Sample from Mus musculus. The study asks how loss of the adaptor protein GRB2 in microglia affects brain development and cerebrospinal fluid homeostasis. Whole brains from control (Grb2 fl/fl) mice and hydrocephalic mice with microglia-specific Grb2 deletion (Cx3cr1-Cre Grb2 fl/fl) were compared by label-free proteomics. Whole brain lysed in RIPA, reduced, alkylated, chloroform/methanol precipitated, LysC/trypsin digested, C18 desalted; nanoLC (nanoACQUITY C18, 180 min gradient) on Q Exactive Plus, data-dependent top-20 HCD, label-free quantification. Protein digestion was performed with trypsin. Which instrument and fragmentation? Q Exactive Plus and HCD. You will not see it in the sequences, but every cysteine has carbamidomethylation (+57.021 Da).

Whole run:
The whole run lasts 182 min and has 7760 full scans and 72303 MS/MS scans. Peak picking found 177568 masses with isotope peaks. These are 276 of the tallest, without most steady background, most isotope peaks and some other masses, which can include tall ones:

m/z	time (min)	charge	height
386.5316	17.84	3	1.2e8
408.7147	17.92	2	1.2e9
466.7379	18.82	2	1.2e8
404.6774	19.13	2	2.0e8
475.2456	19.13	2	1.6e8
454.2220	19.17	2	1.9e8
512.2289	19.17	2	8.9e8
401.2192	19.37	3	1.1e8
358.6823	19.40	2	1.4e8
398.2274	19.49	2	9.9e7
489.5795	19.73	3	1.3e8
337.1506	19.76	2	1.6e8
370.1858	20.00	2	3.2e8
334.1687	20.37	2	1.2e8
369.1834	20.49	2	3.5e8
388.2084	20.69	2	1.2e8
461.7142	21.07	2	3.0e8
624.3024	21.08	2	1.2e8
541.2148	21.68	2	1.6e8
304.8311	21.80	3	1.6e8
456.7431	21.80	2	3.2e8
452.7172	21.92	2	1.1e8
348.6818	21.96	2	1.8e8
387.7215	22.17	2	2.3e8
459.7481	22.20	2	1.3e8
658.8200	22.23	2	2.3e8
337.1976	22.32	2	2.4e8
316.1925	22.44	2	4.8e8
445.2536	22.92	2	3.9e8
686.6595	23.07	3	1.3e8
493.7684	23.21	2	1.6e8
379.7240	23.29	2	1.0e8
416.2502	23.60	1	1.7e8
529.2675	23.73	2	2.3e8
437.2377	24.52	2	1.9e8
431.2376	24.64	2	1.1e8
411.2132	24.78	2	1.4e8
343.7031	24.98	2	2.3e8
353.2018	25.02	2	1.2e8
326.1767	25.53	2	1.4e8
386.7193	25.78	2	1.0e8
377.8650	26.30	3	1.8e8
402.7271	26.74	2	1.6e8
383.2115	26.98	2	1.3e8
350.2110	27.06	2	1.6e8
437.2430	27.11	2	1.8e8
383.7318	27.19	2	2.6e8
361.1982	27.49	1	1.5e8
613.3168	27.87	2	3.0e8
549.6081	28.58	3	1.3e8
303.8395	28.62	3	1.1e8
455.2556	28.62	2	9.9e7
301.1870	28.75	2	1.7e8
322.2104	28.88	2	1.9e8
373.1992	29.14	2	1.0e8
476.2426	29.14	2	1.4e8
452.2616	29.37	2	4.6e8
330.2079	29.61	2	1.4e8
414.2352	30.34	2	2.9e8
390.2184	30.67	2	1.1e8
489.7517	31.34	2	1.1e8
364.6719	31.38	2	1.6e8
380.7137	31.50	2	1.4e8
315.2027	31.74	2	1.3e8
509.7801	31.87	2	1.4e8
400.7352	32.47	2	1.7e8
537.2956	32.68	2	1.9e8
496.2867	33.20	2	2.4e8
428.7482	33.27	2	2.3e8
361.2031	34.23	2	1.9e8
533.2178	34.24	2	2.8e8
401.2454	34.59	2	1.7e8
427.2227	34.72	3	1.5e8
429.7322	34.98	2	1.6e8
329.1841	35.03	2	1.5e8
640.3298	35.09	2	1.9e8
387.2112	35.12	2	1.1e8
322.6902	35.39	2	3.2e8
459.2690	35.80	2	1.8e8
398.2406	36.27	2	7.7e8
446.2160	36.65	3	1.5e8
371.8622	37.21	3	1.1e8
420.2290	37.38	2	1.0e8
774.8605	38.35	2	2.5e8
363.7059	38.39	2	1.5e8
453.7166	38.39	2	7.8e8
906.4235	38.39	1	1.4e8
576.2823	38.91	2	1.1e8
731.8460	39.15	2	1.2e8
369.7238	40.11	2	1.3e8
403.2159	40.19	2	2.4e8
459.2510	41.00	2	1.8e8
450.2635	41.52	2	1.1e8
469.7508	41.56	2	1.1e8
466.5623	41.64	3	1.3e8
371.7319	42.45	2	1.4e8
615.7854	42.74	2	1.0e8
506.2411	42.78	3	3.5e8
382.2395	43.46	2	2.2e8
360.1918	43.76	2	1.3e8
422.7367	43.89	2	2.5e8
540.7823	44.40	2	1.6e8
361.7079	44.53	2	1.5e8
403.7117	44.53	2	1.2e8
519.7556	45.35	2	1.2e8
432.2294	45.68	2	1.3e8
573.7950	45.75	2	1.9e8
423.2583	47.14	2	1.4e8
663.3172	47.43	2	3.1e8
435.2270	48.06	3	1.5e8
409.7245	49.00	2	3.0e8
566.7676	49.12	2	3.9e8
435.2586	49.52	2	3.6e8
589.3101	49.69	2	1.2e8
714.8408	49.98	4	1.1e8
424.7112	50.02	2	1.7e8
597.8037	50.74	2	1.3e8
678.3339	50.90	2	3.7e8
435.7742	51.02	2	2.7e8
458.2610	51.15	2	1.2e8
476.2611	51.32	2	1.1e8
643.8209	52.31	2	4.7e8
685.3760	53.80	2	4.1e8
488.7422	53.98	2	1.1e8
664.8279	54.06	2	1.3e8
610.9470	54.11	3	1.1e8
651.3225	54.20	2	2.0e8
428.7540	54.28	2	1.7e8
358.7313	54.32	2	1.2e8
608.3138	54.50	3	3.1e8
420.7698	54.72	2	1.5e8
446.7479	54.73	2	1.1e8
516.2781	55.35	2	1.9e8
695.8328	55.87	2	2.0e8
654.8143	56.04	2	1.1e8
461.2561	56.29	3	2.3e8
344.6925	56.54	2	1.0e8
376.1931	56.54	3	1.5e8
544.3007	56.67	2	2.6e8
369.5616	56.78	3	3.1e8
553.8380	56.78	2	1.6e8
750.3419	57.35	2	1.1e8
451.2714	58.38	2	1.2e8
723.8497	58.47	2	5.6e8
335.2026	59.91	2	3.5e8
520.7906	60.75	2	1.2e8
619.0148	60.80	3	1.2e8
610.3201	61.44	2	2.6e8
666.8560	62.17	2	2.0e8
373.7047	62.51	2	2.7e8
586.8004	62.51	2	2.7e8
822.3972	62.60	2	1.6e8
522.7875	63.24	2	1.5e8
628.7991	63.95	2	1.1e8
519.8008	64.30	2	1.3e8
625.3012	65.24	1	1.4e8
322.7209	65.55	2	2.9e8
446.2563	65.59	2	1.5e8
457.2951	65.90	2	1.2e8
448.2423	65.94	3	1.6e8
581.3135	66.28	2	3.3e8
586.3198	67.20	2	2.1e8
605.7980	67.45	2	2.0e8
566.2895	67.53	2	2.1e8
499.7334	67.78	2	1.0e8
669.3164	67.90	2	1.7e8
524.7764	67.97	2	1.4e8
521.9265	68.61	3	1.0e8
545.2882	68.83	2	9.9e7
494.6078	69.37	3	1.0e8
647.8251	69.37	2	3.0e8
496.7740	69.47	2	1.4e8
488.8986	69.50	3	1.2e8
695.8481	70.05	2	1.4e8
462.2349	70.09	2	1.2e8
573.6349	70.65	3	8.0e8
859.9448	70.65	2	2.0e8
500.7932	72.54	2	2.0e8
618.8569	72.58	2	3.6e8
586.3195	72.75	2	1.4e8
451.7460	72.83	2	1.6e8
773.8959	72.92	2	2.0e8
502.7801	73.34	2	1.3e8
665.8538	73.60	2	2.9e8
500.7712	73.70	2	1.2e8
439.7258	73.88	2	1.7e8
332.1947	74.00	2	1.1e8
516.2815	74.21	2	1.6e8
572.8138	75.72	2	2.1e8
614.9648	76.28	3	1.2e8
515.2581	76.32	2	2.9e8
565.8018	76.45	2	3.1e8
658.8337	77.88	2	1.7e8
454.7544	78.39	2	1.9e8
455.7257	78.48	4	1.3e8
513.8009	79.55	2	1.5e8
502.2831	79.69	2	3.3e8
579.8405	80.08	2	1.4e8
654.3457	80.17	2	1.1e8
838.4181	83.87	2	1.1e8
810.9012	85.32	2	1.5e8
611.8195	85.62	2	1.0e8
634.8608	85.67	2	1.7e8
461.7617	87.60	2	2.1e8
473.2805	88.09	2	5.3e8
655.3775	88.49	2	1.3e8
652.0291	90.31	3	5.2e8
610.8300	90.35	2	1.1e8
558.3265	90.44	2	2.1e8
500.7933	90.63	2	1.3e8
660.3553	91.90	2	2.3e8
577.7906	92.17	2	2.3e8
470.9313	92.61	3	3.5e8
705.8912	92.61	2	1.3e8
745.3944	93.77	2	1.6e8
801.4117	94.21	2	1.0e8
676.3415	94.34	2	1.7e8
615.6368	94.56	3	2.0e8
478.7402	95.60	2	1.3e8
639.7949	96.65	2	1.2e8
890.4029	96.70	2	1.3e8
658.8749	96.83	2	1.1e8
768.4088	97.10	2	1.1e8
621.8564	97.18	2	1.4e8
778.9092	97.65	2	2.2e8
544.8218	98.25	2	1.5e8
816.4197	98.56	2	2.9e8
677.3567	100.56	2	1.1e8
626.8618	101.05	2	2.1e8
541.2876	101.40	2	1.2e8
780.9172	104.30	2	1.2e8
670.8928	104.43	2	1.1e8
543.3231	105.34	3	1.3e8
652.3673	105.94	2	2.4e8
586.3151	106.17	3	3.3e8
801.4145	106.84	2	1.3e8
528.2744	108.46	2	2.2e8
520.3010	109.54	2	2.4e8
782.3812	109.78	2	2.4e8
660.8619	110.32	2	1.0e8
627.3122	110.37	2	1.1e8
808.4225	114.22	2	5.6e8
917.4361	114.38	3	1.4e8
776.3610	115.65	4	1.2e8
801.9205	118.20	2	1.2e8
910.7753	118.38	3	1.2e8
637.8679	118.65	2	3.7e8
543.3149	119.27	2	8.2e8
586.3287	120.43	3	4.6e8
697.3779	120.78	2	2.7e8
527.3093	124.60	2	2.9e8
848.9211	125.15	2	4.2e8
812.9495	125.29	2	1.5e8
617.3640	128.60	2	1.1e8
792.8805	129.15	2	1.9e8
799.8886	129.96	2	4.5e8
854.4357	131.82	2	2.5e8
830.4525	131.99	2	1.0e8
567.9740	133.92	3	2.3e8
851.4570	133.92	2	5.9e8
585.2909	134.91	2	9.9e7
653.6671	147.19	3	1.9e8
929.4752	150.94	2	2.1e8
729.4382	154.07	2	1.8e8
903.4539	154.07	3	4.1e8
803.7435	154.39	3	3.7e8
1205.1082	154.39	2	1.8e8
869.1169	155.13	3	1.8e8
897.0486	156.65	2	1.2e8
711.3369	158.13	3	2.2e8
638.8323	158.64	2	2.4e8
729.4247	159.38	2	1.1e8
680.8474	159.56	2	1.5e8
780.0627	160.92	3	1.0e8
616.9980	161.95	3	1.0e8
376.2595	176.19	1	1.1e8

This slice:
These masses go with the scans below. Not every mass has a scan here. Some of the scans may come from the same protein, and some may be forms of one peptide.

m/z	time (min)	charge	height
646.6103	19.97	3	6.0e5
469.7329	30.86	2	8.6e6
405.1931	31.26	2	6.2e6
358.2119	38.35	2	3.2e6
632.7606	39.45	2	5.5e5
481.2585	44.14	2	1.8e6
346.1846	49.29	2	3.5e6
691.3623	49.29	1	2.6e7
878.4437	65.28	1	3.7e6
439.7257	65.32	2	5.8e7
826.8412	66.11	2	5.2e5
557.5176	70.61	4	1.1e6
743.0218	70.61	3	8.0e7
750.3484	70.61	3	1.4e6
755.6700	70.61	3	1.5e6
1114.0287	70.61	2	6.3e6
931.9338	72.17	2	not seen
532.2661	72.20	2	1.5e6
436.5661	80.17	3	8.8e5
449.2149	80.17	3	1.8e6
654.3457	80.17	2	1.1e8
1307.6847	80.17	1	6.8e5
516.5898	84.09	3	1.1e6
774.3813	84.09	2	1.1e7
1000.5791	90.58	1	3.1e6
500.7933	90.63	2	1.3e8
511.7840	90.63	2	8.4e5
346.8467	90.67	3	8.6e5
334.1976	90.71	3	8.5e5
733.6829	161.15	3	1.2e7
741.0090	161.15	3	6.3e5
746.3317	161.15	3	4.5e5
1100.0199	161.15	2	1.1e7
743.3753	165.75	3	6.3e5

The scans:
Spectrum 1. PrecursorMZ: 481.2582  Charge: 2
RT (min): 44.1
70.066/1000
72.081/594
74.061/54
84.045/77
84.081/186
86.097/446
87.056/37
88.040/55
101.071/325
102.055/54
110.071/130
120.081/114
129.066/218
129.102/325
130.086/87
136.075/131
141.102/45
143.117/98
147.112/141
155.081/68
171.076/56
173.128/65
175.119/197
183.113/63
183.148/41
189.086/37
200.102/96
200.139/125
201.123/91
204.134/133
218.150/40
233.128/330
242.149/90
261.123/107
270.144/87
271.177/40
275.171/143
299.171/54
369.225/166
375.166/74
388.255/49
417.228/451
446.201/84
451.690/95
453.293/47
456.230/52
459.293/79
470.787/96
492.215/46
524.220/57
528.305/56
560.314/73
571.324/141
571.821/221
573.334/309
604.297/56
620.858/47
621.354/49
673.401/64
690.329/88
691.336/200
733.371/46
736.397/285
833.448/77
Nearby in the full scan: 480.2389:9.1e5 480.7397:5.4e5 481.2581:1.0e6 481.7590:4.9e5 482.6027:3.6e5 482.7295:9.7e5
Explained peaks: immonium P (70.066) | y8^2 (417.228) | immonium L/I (86.097) | int PY-CO (233.128) | a2 (101.071) | y1-H2O (129.102) | y6 (573.334) | y7 (736.397) | b2 (129.066) | immonium K-NH3 (84.081) | y3 (275.171) | y1 (147.112) | y2 (204.134) | immonium Y (136.075) | int PY (261.123) | int LAG (242.149) | y1-NH3 (130.086) | int APYN (446.201) | y5 (459.293) | y8 (833.448) | int PYN (375.166) | int NAL (299.171) | y4 (388.255) | immonium N (87.056)
Peptide call: GAPYNALAGK
Certainty: 99%

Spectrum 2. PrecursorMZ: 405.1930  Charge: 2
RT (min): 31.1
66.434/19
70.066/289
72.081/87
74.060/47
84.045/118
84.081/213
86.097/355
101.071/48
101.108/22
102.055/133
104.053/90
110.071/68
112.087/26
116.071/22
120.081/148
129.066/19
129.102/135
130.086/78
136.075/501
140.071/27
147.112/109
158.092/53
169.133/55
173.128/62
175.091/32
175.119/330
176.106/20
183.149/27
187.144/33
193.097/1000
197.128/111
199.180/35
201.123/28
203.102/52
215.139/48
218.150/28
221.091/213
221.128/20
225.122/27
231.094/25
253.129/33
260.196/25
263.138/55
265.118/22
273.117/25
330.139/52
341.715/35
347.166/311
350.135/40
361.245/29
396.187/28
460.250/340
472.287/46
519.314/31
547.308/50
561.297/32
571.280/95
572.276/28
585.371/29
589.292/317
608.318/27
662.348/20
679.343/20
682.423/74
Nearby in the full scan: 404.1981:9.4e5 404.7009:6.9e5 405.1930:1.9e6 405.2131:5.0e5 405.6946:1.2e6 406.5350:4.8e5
Explained peaks: a2 (193.097) | immonium Y (136.075) | immonium L/I (86.097) | y4 (460.250) | y1 (175.119) | y5 (589.292) | y3 (347.166) | b2 (221.091) | immonium E (102.055) | immonium E-H2O (84.045) | y5-H2O (571.280) | y1-NH3 (158.092) | y3-NH3 (330.139) | b3 (350.135) | parent-H2O^2 (396.187) | immonium R-NH3 (112.087) | y2-NH3 (273.117)
Peptide call: GYEIGDR
Certainty: 85%

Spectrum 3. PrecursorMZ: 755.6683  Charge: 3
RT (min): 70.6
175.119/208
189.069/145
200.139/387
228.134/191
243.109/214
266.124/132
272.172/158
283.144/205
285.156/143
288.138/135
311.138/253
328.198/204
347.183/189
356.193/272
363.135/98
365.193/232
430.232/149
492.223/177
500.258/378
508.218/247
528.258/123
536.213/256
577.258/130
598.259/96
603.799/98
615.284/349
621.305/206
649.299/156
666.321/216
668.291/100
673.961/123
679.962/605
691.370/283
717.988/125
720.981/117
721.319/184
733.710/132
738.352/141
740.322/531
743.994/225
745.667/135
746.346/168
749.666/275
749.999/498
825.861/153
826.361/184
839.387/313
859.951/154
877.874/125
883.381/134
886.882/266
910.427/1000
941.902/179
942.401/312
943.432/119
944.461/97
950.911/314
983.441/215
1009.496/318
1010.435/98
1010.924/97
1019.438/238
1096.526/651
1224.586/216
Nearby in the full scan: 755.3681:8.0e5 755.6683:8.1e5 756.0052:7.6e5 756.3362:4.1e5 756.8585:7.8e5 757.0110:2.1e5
Explained peaks: b8-H2O (910.427) | y18^3 (679.962) | parent-NH3^3 (749.999) | a2 (200.139) | y4 (500.258) | y5 (615.284) | y17^2 (950.911) | y17-NH3^2 (942.401) | parent-H2O^3 (749.666) | y16^2 (886.882) | y18^2 (1019.438) | b3 (365.193) | y1 (175.119) | b2 (228.134) | b3-H2O (347.183) | b15^2 iso1 (826.361) | y17-H2O^2 (941.902) | y2 (272.172) | b15^2 (825.861) | b16^2 (883.381) | int HQ (266.124) | y16-H2O^2 (877.874) | y18-H2O^2 (1010.435) | y18-NH3^2 (1010.924) | y5-NH3 (598.259)
Peptide call: NLHQSNFSLSGAQIDDNNPR plus a calcium ion in place of two protons (+37.947 Da), site not determined
Certainty: 40%

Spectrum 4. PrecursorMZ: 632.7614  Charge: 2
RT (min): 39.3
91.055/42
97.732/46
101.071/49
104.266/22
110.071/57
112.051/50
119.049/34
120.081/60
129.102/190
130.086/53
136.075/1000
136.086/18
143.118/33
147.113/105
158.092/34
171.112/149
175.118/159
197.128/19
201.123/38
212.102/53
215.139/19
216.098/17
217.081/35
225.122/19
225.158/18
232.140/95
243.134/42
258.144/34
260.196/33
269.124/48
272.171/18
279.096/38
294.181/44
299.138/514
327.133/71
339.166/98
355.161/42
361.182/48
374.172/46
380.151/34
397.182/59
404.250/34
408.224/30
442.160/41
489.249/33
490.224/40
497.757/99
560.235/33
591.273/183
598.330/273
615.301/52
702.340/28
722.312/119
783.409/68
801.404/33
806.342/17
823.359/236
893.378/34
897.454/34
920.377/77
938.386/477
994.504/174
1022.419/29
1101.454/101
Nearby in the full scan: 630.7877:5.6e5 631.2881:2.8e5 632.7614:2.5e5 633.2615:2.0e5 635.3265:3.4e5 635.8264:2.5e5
Explained peaks: immonium Y (136.075) | a2 (299.138) | y8 (938.386) | y7 (823.359) | y5 (591.273) | y1 (175.118) | y6 (722.312) | y9 (1101.454) | y2 (232.140) | y8-H2O (920.377) | b2 (327.133) | y3 (361.182) | b3 (442.160) | y4 (490.224) | int YD (279.096) | int DT (217.081) | y1-NH3 (158.092)
Peptide call: YYDTMTEEGR
Certainty: 99%

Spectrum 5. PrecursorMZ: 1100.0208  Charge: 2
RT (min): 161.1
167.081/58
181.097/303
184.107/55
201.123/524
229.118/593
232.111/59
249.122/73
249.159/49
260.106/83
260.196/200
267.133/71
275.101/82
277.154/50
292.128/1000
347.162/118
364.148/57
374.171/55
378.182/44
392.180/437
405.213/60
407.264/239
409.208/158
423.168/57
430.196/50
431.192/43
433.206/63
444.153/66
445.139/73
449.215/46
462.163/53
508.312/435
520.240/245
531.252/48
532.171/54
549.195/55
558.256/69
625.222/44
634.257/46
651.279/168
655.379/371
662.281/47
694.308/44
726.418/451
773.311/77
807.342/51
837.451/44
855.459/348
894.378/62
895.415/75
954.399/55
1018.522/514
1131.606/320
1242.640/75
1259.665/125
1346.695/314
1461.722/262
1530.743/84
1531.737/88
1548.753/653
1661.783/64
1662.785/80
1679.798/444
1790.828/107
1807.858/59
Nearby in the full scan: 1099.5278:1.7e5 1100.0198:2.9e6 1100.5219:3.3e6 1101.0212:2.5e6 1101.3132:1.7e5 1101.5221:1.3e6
Explained peaks: int YQ (292.128) | y13 (1548.753) | b2 (229.118) | a2 (201.123) | y8 (1018.522) | y6 (726.418) | y14 (1679.798) | b3 (392.180) | y4 (508.312) | y5 (655.379) | y7 (855.459) | y9 (1131.606) | y11 (1346.695) | y12 (1461.722) | b4 (520.240) | y3 (407.264) | y2 (260.196) | b5 (651.279) | y10 (1259.665) | y15-NH3 (1790.828) | y13-NH3 (1531.737) | y13-H2O (1530.743) | int QM (260.106) | y14-H2O iso1 (1662.785) | y10-NH3 (1242.640) | int FT (249.122) | y14-H2O (1661.783) | int LYQ (405.213) | y15 (1807.858) | int QM-CO (232.111) | int YQM (423.168) | int YEA (364.148) | b3-H2O (374.171) | int QMSD (462.163) | int LY (277.154) | int LY-CO (249.159) | b5-NH3 (634.257) | y7-H2O (837.451)
Peptide call: DLYQMSDSQLYEAFTFLK
Certainty: 99%

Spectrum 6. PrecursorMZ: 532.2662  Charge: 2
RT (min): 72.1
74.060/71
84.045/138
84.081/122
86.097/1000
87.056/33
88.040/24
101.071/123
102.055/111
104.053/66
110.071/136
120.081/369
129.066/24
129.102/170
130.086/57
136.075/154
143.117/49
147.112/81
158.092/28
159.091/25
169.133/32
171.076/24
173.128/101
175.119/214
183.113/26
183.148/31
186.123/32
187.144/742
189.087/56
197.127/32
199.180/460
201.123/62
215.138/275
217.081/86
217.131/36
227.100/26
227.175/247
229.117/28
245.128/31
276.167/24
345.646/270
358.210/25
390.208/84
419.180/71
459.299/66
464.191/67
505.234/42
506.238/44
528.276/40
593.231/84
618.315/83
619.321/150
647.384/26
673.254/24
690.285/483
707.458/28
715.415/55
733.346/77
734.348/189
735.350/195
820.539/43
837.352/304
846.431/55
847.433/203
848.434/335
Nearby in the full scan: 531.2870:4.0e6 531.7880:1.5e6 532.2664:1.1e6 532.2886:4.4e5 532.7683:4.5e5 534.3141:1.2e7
Explained peaks: immonium L/I (86.097) | y5 (690.285) | a2 (199.180) | immonium F (120.081) | y6 (837.352) | y5^2 (345.646) | b2 (227.175) | y1 (175.119) | immonium E-H2O (84.045) | immonium E (102.055) | y4 (593.231) | y6^2 (419.180) | y3 (464.191) | int FP-CO (217.131) | int FP (245.128) | y1-NH3 (158.092) | int PE (227.100) | int IFP (358.210) | y5-NH3 (673.254)
Peptide call: LIFPECER
Certainty: 99%

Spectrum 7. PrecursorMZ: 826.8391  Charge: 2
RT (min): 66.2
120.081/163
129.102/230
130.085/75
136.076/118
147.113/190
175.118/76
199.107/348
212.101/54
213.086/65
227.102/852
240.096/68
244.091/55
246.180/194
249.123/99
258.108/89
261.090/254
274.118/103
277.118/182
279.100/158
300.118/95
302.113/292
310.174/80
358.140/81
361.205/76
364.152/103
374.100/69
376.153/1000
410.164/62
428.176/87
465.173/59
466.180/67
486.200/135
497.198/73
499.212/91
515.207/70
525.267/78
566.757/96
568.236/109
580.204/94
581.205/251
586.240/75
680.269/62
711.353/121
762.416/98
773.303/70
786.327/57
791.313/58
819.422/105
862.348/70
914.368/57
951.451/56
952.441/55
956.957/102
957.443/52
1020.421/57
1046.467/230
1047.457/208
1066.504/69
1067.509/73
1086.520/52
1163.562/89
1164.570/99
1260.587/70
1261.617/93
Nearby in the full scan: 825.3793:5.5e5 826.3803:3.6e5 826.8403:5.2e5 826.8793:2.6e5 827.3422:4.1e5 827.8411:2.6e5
Explained peaks: y3 (376.153) | y2-H2O (261.090) | b2 (277.118) | immonium F (120.081) | y2 (279.100) | y4-H2O (486.200) | b3 (364.152) | a2 (249.123) | int SPD (300.118) | int PDSQA (499.212) | int PDSQ (428.176) | y3-H2O (358.140) | int PDSQAS (586.240) | b7-H2O (773.303) | b8 (862.348) | b7 (791.313) | b10 (1020.421)
Peptide call: FESPDSQASAEQPEM
Certainty: 99%

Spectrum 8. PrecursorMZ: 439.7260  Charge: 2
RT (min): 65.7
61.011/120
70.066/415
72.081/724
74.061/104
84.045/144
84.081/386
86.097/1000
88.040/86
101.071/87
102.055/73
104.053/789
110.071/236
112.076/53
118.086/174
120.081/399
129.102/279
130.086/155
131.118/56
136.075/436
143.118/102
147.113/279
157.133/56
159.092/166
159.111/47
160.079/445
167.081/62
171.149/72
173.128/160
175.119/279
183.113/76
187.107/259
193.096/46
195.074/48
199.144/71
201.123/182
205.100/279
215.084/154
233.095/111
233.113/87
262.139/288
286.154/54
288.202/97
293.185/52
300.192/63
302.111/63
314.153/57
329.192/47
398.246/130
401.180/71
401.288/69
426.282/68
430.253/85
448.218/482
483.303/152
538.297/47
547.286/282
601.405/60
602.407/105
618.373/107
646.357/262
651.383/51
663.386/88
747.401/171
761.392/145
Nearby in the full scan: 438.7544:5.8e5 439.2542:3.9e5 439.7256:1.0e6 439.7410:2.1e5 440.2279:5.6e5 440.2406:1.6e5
Explained peaks: immonium M (104.053) | immonium V (72.081) | y3 (448.218) | immonium K-NH3 (84.081) | y2 (262.139) | y4 (547.286) | y1-H2O (129.102) | y1 (147.113) | a2 (205.100) | y5 (646.357) | y6 (747.401) | immonium W (159.092) | y1-NH3 (130.086) | b2-H2O (215.084) | b2 (233.095) | immonium T (74.061) | immonium D (88.040) | int VWD (401.180) | int TVV (300.192) | b3-H2O (314.153)
Peptide call: MTVVWDK
Certainty: 99%

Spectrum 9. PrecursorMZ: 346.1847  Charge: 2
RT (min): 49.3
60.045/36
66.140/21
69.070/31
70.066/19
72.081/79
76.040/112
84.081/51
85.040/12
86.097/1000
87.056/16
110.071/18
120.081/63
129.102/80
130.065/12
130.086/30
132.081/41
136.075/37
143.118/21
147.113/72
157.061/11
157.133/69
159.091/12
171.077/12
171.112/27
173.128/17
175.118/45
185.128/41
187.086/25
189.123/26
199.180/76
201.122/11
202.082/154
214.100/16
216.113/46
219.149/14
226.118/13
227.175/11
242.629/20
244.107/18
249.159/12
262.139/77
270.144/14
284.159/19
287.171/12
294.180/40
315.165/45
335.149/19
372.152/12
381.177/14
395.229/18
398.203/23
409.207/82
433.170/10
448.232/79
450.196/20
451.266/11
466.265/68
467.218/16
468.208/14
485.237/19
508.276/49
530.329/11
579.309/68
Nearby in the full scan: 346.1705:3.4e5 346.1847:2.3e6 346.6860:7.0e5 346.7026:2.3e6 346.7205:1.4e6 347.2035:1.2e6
Explained peaks: immonium L/I (86.097) | b2 (202.082) | y1 (76.040) | b3 (315.165) | a1 (60.045) | y2-H2O (171.112) | y2 (189.123) | b4-H2O (398.203) | b5-H2O (485.237) | int SL-CO (173.128) | immonium N (87.056) | a3 (287.171) | int SL (201.122)
Peptide call: SNITSLG
Certainty: 85%

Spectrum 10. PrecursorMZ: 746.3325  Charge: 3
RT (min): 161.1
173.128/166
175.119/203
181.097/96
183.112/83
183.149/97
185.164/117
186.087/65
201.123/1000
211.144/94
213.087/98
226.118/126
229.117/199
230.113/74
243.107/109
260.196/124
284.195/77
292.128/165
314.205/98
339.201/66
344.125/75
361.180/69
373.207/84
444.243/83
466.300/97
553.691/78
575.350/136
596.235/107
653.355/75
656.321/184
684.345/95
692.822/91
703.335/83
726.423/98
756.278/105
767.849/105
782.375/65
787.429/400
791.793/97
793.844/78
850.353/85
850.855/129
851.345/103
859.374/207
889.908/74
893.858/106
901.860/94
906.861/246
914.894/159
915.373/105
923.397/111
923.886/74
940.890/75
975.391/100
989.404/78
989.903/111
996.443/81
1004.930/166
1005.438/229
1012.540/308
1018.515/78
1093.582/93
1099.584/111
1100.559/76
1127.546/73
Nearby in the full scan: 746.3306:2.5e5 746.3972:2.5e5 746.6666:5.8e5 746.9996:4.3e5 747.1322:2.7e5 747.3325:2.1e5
Explained peaks: a2 (201.123) | y16^2 iso1 (1005.438) | y14^2 (859.374) | b2 (229.117) | y16^2 (1004.930) | y15-NH3^2 (914.894) | y14-NH3^2 (850.855) | y2 (260.196) | y15^2 (923.397) | y6 (726.423) | y14-H2O^2 (850.353) | y8 (1018.515) | y13^2 (793.844)
Peptide call: DLYQMSDSQLYEAFTFLK, carrying a calcium ion in place of two protons (+37.947 Da) at an undetermined site
Certainty: 40%

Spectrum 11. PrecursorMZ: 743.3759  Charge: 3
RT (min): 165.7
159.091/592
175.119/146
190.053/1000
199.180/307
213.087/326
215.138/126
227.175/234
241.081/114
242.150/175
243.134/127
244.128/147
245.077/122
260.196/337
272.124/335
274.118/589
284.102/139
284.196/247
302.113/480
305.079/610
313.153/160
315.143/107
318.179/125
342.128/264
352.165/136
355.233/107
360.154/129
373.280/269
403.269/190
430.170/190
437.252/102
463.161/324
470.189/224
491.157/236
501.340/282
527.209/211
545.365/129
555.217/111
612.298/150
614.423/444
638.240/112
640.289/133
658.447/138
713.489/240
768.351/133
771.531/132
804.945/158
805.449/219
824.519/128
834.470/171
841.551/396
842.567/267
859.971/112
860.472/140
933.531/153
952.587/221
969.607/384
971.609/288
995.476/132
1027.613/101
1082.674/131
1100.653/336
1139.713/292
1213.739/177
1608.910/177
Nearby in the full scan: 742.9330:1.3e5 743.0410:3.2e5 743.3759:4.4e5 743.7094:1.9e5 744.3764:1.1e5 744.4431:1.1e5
Explained peaks: no assignments
Peptide call: no confident match

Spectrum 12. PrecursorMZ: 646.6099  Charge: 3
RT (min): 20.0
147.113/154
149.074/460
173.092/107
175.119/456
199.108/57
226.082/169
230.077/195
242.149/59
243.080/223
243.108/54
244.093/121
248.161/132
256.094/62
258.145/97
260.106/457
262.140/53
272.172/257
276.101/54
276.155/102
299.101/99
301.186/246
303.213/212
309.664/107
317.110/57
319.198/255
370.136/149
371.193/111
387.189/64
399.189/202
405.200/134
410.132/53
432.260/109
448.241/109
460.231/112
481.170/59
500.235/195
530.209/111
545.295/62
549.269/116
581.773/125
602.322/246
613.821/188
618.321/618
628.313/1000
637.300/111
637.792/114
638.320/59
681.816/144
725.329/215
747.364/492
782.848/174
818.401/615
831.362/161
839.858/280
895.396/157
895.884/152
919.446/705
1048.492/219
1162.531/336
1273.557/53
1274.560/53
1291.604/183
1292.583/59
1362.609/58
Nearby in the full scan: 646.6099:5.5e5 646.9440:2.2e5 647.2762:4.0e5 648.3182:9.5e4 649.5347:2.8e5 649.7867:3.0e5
Explained peaks: y8 (919.446) | y5 (618.321) | y7 (818.401) | y6 (747.364) | b2 (260.106) | y1 (175.119) | y10 (1162.531) | y15^2 (839.858) | b2-NH3 (243.080) | y9 (1048.492) | y13^2 (725.329) | y2 (303.213) | int ND (230.077) | y14^2 (782.848) | int EN-H2O (226.082) | y15-NH3^2 (831.362) | y12^2 (681.816) | y10^2 (581.773) | int EN (244.093) | y8^2 (460.231) | y3 (432.260) | y5^2 (309.664) | int TA (173.092) | int NDS-H2O (299.101) | int EK (258.145) | int EEK (387.189) | y12 (1362.609) | int NDS (317.110) | int QN (243.108) | y11-NH3 (1274.560) | y11-H2O (1273.557)
Peptide call: MQNDSAENETAEGEEKR
Certainty: 99%

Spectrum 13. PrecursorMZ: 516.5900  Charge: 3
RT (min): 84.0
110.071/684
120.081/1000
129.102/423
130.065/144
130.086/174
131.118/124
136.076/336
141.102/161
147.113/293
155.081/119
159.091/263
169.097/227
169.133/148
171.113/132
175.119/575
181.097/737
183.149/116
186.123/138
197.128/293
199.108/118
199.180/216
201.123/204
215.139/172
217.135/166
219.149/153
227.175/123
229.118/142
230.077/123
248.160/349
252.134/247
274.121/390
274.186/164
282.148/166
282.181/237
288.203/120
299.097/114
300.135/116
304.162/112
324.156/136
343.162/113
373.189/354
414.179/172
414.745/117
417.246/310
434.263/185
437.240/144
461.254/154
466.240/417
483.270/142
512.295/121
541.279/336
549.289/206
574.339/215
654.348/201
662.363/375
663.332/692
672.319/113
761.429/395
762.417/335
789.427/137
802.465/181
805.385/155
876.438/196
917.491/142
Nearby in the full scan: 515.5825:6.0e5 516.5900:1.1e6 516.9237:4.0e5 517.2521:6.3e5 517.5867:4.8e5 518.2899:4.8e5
Explained peaks: y6 (663.332) | y1-H2O (129.102) | b2 (274.121) | b3 (373.189) | y2 (248.160) | b5 (541.279) | y1 (147.113) | y5 (549.289) | y8 (876.438) | y4 (434.263) | y1-NH3 (130.086) | int PAMN (414.179) | int PAM (300.135) | b6 (672.319)
Peptide call: LCVPAMNVNDSVTK
Certainty: 99%

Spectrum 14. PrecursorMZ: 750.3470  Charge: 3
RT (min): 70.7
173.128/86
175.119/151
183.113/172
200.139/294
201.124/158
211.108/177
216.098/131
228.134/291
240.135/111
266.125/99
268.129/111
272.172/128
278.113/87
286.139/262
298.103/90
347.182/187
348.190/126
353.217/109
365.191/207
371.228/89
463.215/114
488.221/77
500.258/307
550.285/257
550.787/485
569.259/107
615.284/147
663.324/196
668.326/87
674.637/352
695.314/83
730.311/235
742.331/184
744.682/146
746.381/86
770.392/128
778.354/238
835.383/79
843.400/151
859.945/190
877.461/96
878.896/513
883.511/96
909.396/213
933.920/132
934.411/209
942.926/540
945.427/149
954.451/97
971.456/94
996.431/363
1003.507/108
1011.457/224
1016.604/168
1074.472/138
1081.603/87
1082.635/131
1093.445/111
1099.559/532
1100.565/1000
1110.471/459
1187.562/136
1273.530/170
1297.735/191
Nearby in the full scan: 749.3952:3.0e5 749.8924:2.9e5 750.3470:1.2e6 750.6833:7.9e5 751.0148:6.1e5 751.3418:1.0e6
Explained peaks: no assignments
Peptide call: unassigned

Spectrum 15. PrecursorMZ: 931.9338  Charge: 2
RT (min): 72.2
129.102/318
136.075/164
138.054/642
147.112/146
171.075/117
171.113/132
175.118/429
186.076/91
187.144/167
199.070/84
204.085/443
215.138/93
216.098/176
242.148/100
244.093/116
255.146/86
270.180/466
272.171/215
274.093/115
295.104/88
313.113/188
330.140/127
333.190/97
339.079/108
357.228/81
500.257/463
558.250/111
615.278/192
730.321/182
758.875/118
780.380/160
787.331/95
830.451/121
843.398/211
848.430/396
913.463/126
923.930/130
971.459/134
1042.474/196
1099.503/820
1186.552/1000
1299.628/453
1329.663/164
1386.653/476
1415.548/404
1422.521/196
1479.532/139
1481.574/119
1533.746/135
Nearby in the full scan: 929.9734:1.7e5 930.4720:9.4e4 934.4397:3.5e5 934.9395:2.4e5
Explained peaks: y11 (1186.552) | y10 (1099.503) | y13 (1386.653) | y4 (500.257) | y12 (1299.628) | y1 (175.118) | y2 (272.171) | y7 (843.398) | y9 (1042.474) | y5 (615.278) | b3-NH3 (313.113) | y6 (730.321) | b2 (216.098) | y14 (1533.746) | y8 (971.459) | b3 (330.140) | int QI (242.148) | y2-NH3 (255.146) | b2-NH3 (199.070)
Peptide call: QSNFSLSGAQIDDNNPR
Certainty: 99%

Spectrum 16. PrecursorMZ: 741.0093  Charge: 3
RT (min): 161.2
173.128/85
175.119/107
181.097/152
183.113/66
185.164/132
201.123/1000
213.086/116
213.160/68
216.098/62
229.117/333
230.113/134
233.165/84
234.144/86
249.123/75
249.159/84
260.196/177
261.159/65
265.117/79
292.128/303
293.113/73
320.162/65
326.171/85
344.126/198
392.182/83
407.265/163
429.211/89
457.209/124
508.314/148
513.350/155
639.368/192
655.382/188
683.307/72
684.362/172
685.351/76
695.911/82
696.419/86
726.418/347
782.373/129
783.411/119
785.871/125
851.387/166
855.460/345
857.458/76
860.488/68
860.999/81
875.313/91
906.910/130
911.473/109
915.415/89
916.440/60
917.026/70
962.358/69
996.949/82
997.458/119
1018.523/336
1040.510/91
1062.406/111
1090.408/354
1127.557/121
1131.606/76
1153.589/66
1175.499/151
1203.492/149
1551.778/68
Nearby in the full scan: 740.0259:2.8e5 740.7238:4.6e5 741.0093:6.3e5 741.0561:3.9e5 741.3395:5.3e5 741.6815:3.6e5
Compared with scan 5, this peptide measures about 21.98 Da heavier. Shared peaks include that scan's y2, y3, y4, y5, y6, y7, y8 and y9.
Explained peaks: a2 (201.123) | b9 (1090.408) | y6 (726.418) | y7 (855.460) | y8 (1018.523) | b2 (229.117) | int YQ (292.128) | y5 (655.382) | y2 (260.196) | y14^2 (851.387) | y3 (407.265) | a10 (1175.499) | b10 (1203.492) | y4 (508.314) | y15-NH3^2 (906.910) | y13^2 (785.871) | y16^2 iso1 (997.458) | b7 (875.313) | y15^2 (915.415) | int FL-CO (233.165) | b3 (392.182) | y16^2 (996.949) | int YE-CO (265.117) | y9 (1131.606) | int FT (249.123) | int YE (293.113) | b8 (962.358) | int AFT (320.162) | int FL (261.159) | int SQ (216.098)
Peptide call: DLYQMSDSQLYEAFTFLK + a sodium ion in place of a proton (+21.982 Da) (site open)
Certainty: 90%

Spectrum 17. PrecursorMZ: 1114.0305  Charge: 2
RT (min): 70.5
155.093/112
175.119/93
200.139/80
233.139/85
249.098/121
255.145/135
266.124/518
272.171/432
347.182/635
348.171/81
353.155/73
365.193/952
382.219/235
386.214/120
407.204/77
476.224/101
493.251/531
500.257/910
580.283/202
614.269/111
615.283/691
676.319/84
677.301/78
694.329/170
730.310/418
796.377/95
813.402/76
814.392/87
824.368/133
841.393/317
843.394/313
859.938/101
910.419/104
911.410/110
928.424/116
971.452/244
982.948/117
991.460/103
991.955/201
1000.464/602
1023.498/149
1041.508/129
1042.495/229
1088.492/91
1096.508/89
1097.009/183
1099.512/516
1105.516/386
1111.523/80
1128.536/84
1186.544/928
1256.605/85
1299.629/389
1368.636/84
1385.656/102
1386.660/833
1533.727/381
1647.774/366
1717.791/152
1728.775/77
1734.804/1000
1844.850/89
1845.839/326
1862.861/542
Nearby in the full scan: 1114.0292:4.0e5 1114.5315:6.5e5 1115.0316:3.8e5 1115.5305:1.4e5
Against scan 15, this peptide measures about 364.19 Da heavier. Shared peaks include that scan's y7, y8, y9, y10, y11, y12, y13 and y14. Shifted by that mass: that scan's b2 to 580.283 (b5 here), b3 to 694.329 (b6 here).
Explained peaks: y16 (1734.804) | b3 (365.193) | y11 (1186.544) | y4 (500.257) | y13 (1386.660) | y5 (615.283) | b3-H2O (347.182) | y18^2 (1000.464) | y17 (1862.861) | b4 (493.251) | int HQ (266.124) | y10 (1099.512) | y2 (272.171) | y6 (730.310) | y12 (1299.629) | parent-NH3^2 (1105.516) | y14 (1533.727) | y15 (1647.774) | y17-NH3 (1845.839) | b7 (841.393) | y7 (843.394) | y8 (971.452) | y9 (1042.495) | b5 (580.283) | y18-NH3^2 (991.955) | b6 (694.329) | b9-H2O (1023.498) | y2-NH3 (255.145) | b7-NH3 (824.368) | b9 (1041.508) | y3 (386.214) | b8 (928.424) | b8-H2O (910.419) | y18-H2O^2 (991.460) | b4-NH3 (476.224) | y1 (175.119) | y17-H2O (1844.850) | b12 (1256.605) | b6-H2O (676.319) | b10 (1128.536) | a2 (200.139) | b10-NH3 (1111.523) | b6-NH3 (677.301) | a7 (813.402) | int HQS (353.155)
Peptide call: NLHQSNFSLSGAQIDDNNPR
Certainty: 99%

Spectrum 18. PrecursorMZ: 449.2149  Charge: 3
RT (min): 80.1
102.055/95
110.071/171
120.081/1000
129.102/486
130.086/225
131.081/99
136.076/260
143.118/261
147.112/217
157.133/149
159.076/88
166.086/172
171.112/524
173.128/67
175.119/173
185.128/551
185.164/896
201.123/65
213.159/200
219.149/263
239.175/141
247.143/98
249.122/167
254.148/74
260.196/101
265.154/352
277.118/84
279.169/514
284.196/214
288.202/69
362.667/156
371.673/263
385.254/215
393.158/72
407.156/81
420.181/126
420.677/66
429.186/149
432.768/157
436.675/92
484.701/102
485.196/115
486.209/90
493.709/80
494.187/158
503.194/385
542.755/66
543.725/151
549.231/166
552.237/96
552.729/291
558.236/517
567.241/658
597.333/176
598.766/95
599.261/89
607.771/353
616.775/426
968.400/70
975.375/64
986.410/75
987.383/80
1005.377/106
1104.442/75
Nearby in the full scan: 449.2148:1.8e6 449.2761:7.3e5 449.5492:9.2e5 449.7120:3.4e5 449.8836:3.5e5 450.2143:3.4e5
Explained peaks: immonium F (120.081) | a2 (185.164) | y10^2 (567.241) | y10-H2O^2 (558.236) | y1-H2O (129.102) | y11^2 (616.775) | y11-H2O^2 (607.771) | y1-NH3 (130.086) | y1 (147.112) | b2 (213.159) | y8^2 (429.186) | y8-H2O^2 (420.181) | y9-NH3^2 (485.196) | y9-H2O^2 (484.701) | immonium E (102.055) | y9^2 (493.709) | y9 (986.410) | y9-H2O (968.400) | y8-NH3^2 (420.677)
Peptide call: IVFEDGNISVSK plus a calcium ion in place of two protons (+37.947 Da), site not determined
Certainty: 40%

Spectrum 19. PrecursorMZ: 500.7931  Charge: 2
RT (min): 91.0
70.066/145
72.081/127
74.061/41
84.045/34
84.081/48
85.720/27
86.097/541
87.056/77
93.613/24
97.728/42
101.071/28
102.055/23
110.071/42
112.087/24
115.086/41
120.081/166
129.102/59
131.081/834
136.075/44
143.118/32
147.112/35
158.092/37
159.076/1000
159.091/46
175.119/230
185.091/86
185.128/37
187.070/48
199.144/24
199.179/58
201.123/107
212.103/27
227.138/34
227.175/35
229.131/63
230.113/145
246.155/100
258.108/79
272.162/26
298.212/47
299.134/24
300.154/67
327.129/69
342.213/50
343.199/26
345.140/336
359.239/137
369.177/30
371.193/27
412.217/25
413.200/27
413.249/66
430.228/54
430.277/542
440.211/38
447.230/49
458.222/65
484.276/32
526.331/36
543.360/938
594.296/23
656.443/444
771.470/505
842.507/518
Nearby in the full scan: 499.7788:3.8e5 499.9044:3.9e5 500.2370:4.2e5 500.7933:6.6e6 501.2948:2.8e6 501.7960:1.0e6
Explained peaks: b2 (159.076) | y5 (543.360) | a2 (131.081) | y4 (430.277) | immonium L/I (86.097) | y8 (842.507) | y7 (771.470) | y6 (656.443) | b4 (345.140) | y1 (175.119) | b3 (230.113) | y3 (359.239) | y2 (246.155) | int AAD (258.108) | b4-H2O (327.129) | int ADI (300.154) | y4-NH3 (413.249) | b5 (458.222) | y2-NH3 (229.131) | int II-CO (199.179) | a5 (430.228) | y3-NH3 (342.213) | int AD (187.070) | int IIA (298.212) | b5-H2O (440.211) | int IA (185.128) | y1-NH3 (158.092) | y5-NH3 (526.331) | int II (227.175) | int AADI (371.193) | b3-H2O (212.103) | immonium R-NH3 (112.087)
Peptide call: SAADIIALAR
Certainty: 99%

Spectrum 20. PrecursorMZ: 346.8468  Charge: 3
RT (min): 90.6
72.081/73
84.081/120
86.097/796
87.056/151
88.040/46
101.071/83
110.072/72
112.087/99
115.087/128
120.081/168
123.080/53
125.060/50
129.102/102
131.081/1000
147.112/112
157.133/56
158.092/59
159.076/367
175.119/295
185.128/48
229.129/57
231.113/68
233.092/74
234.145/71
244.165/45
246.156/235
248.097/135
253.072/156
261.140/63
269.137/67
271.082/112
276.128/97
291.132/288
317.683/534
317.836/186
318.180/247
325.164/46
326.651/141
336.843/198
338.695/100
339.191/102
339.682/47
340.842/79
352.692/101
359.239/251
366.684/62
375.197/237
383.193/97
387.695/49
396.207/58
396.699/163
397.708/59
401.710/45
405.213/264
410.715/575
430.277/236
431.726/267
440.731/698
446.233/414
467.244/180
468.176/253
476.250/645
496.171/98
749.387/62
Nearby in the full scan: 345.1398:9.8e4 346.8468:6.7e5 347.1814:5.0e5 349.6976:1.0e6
Relative to scan 19, this peptide measures about 37.95 Da heavier. Recurring here: scan 19's b2, y1, y2, y3 and y4. Moved by the same mass: that scan's b5 to 496.171.
Explained peaks: a2 (131.081) | immonium L/I (86.097) | y8^2 (440.731) | y9^2 (476.250) | b2 (159.076) | y1 (175.119) | y8-H2O^2 (431.726) | y7^2 (405.213) | a5 (468.176) | y3 (359.239) | y4 (430.277) | y2 (246.156) | y9^3 (317.836) | y9-H2O^2 (467.244) | y7-NH3^2 (396.699) | immonium R-NH3 (112.087) | b5 (496.171) | parent-H2O^3 (340.842) | y1-NH3 (158.092) | y7-H2O^2 (396.207) | y2-NH3 (229.129) | int IA-CO (157.133) | int IA (185.128)
Peptide call: SAADIIALAR, carrying a calcium ion in place of two protons (+37.947 Da) at an undetermined site
Certainty: 90%

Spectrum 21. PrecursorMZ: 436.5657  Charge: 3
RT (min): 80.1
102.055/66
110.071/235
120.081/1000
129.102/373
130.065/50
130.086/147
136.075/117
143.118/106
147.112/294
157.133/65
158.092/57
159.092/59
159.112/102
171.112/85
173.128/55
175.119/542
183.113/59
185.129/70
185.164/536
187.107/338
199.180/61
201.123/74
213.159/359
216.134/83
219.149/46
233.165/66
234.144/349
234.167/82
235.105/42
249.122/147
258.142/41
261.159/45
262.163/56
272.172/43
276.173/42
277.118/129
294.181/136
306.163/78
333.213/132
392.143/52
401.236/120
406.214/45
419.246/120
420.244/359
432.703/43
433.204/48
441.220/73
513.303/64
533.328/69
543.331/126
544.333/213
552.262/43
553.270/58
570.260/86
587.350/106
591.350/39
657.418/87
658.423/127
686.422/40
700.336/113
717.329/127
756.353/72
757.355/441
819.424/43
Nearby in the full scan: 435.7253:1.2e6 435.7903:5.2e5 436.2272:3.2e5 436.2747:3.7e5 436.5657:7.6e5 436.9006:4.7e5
Explained peaks: immonium F (120.081) | a2 (185.164) | b7-H2O (757.355) | y1-H2O (129.102) | y4 (420.244) | b2 (213.159) | y2 (234.144) | int SV (187.107) | y1 (147.112) | y1-NH3 (130.086) | int FE-CO (249.122) | y3 (333.213) | int FE (277.118) | int SV-CO (159.112) | y2-H2O (216.134) | int IS (201.123) | y5 (533.328) | immonium E (102.055) | int IS-H2O (183.113) | int IS-CO (173.128) | int FED (392.143) | y8 (819.424)
Peptide call: IVFEDGNISVSK
Certainty: 99%

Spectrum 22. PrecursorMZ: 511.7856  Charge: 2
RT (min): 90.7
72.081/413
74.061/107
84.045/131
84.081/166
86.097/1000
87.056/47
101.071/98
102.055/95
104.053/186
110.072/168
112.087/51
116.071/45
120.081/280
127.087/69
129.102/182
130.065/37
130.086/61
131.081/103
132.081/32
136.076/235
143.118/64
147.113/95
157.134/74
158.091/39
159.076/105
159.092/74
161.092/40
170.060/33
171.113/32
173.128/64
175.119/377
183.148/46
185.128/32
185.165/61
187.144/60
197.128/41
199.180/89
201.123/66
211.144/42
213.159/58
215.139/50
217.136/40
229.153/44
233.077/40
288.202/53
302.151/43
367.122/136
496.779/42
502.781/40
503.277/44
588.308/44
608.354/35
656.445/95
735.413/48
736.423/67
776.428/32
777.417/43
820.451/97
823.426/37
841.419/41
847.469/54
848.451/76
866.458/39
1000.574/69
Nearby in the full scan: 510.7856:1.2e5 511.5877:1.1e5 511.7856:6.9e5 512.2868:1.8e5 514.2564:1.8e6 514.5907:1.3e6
Explained peaks: no assignments
Peptide call: unassigned

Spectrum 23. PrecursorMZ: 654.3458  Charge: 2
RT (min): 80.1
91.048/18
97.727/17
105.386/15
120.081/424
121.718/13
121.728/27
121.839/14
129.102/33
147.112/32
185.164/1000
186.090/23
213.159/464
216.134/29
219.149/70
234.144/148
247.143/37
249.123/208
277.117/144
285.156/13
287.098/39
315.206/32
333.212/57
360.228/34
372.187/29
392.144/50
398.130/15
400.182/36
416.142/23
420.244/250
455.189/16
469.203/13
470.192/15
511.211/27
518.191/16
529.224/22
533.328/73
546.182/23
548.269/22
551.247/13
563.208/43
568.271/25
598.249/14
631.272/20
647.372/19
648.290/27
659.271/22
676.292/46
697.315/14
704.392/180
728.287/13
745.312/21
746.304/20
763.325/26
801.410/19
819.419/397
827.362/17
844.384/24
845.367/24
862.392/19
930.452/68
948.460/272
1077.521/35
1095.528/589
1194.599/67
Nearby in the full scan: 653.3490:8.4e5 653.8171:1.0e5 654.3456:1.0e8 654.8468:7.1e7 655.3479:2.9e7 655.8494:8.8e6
The same neutral mass as scan 21, at another charge and at about the same time. Recurring here: scan 21's b2, y1, y2, y3, y4, y5 and y8.
Explained peaks: a2 (185.164) | y10 (1095.528) | b2 (213.159) | immonium F (120.081) | y8 (819.419) | y9 (948.460) | y4 (420.244) | int FE-CO (249.123) | y7 (704.392) | y2 (234.144) | int FE (277.117) | y5 (533.328) | int VF-CO (219.149) | y9-H2O (930.452) | y11 (1194.599) | y3 (333.212) | int FED (392.144) | int DGN (287.098) | int VF (247.143) | int DGNI (400.182) | y10-H2O (1077.521) | b3 (360.228) | y1-H2O (129.102) | y1 (147.112) | y3-H2O (315.206) | int GNIS (372.187) | y2-H2O (216.134) | int EDGN (416.142) | y10^2 (548.269) | y8-H2O (801.410) | y6 (647.372) | int GNI (285.156)
Peptide call: IVFEDGNISVSK
Certainty: 99%

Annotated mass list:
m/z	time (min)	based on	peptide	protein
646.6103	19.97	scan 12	MQNDSAENETAEGEEKR	Cald1
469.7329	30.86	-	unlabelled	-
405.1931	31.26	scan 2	GYEIGDR	Vat1l
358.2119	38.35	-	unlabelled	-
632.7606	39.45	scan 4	YYDTMTEEGR	Slc24a2
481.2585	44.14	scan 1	GAPYNALAGK	Nenf
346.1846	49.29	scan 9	SNITSLG	Crmp1
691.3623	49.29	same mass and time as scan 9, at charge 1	SNITSLG	Crmp1
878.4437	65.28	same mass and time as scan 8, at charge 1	MTVVWDK	Crmp1
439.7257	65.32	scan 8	MTVVWDK	Crmp1
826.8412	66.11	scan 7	FESPDSQASAEQPEM	Vps26a
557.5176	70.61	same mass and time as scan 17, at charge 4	NLHQSNFSLSGAQIDDNNPR	Crmp1
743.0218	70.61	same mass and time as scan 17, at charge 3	NLHQSNFSLSGAQIDDNNPR	Crmp1
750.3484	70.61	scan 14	unlabelled	-
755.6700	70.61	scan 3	NLHQSNFSLSGAQIDDNNPR + a calcium ion in place of two protons (+37.947 Da) (site open) (only a guess)	Crmp1, if the peptide is right
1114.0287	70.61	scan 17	NLHQSNFSLSGAQIDDNNPR	Crmp1
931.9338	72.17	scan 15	QSNFSLSGAQIDDNNPR	Crmp1
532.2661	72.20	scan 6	LIFPECER	Gucy1a1
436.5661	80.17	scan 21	IVFEDGNISVSK	Crmp1
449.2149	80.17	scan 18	IVFEDGNISVSK with a calcium ion in place of two protons (+37.947 Da); the site is not settled (only a guess)	Crmp1, if the peptide is right
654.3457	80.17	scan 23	IVFEDGNISVSK	Crmp1
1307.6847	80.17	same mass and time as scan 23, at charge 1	IVFEDGNISVSK	Crmp1
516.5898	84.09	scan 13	LCVPAMNVNDSVTK	Ahcyl1 (or a close relative)
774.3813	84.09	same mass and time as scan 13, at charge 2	LCVPAMNVNDSVTK	Ahcyl1 (or a close relative)
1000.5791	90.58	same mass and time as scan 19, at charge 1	SAADIIALAR	Crmp1
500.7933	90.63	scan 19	SAADIIALAR	Crmp1
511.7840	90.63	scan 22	unlabelled	-
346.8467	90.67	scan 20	SAADIIALAR with a calcium ion in place of two protons (+37.947 Da); the site is not settled	Crmp1
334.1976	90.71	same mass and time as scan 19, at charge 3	SAADIIALAR	Crmp1
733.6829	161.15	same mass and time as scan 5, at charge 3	DLYQMSDSQLYEAFTFLK	Crmp1
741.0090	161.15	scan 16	DLYQMSDSQLYEAFTFLK with a sodium ion in place of a proton (+21.982 Da) (unlocalised)	Crmp1
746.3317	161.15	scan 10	DLYQMSDSQLYEAFTFLK + a calcium ion in place of two protons (+37.947 Da) (site open) (only a guess)	Crmp1, if the peptide is right
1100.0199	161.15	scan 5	DLYQMSDSQLYEAFTFLK	Crmp1
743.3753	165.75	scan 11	unlabelled	-

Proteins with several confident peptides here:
- Scans 5, 8, 9, 15, 16, 17, 19, 20, 21 and 23: 7 peptides of Dihydropyrimidinase-related protein 1 (Crmp1, P97427). These scans cover residues 172-189, 259-268, 362-368, 452-463, 533-552 and 566-572 of its 572 residues. Scans 3, 10 and 18 may belong here too.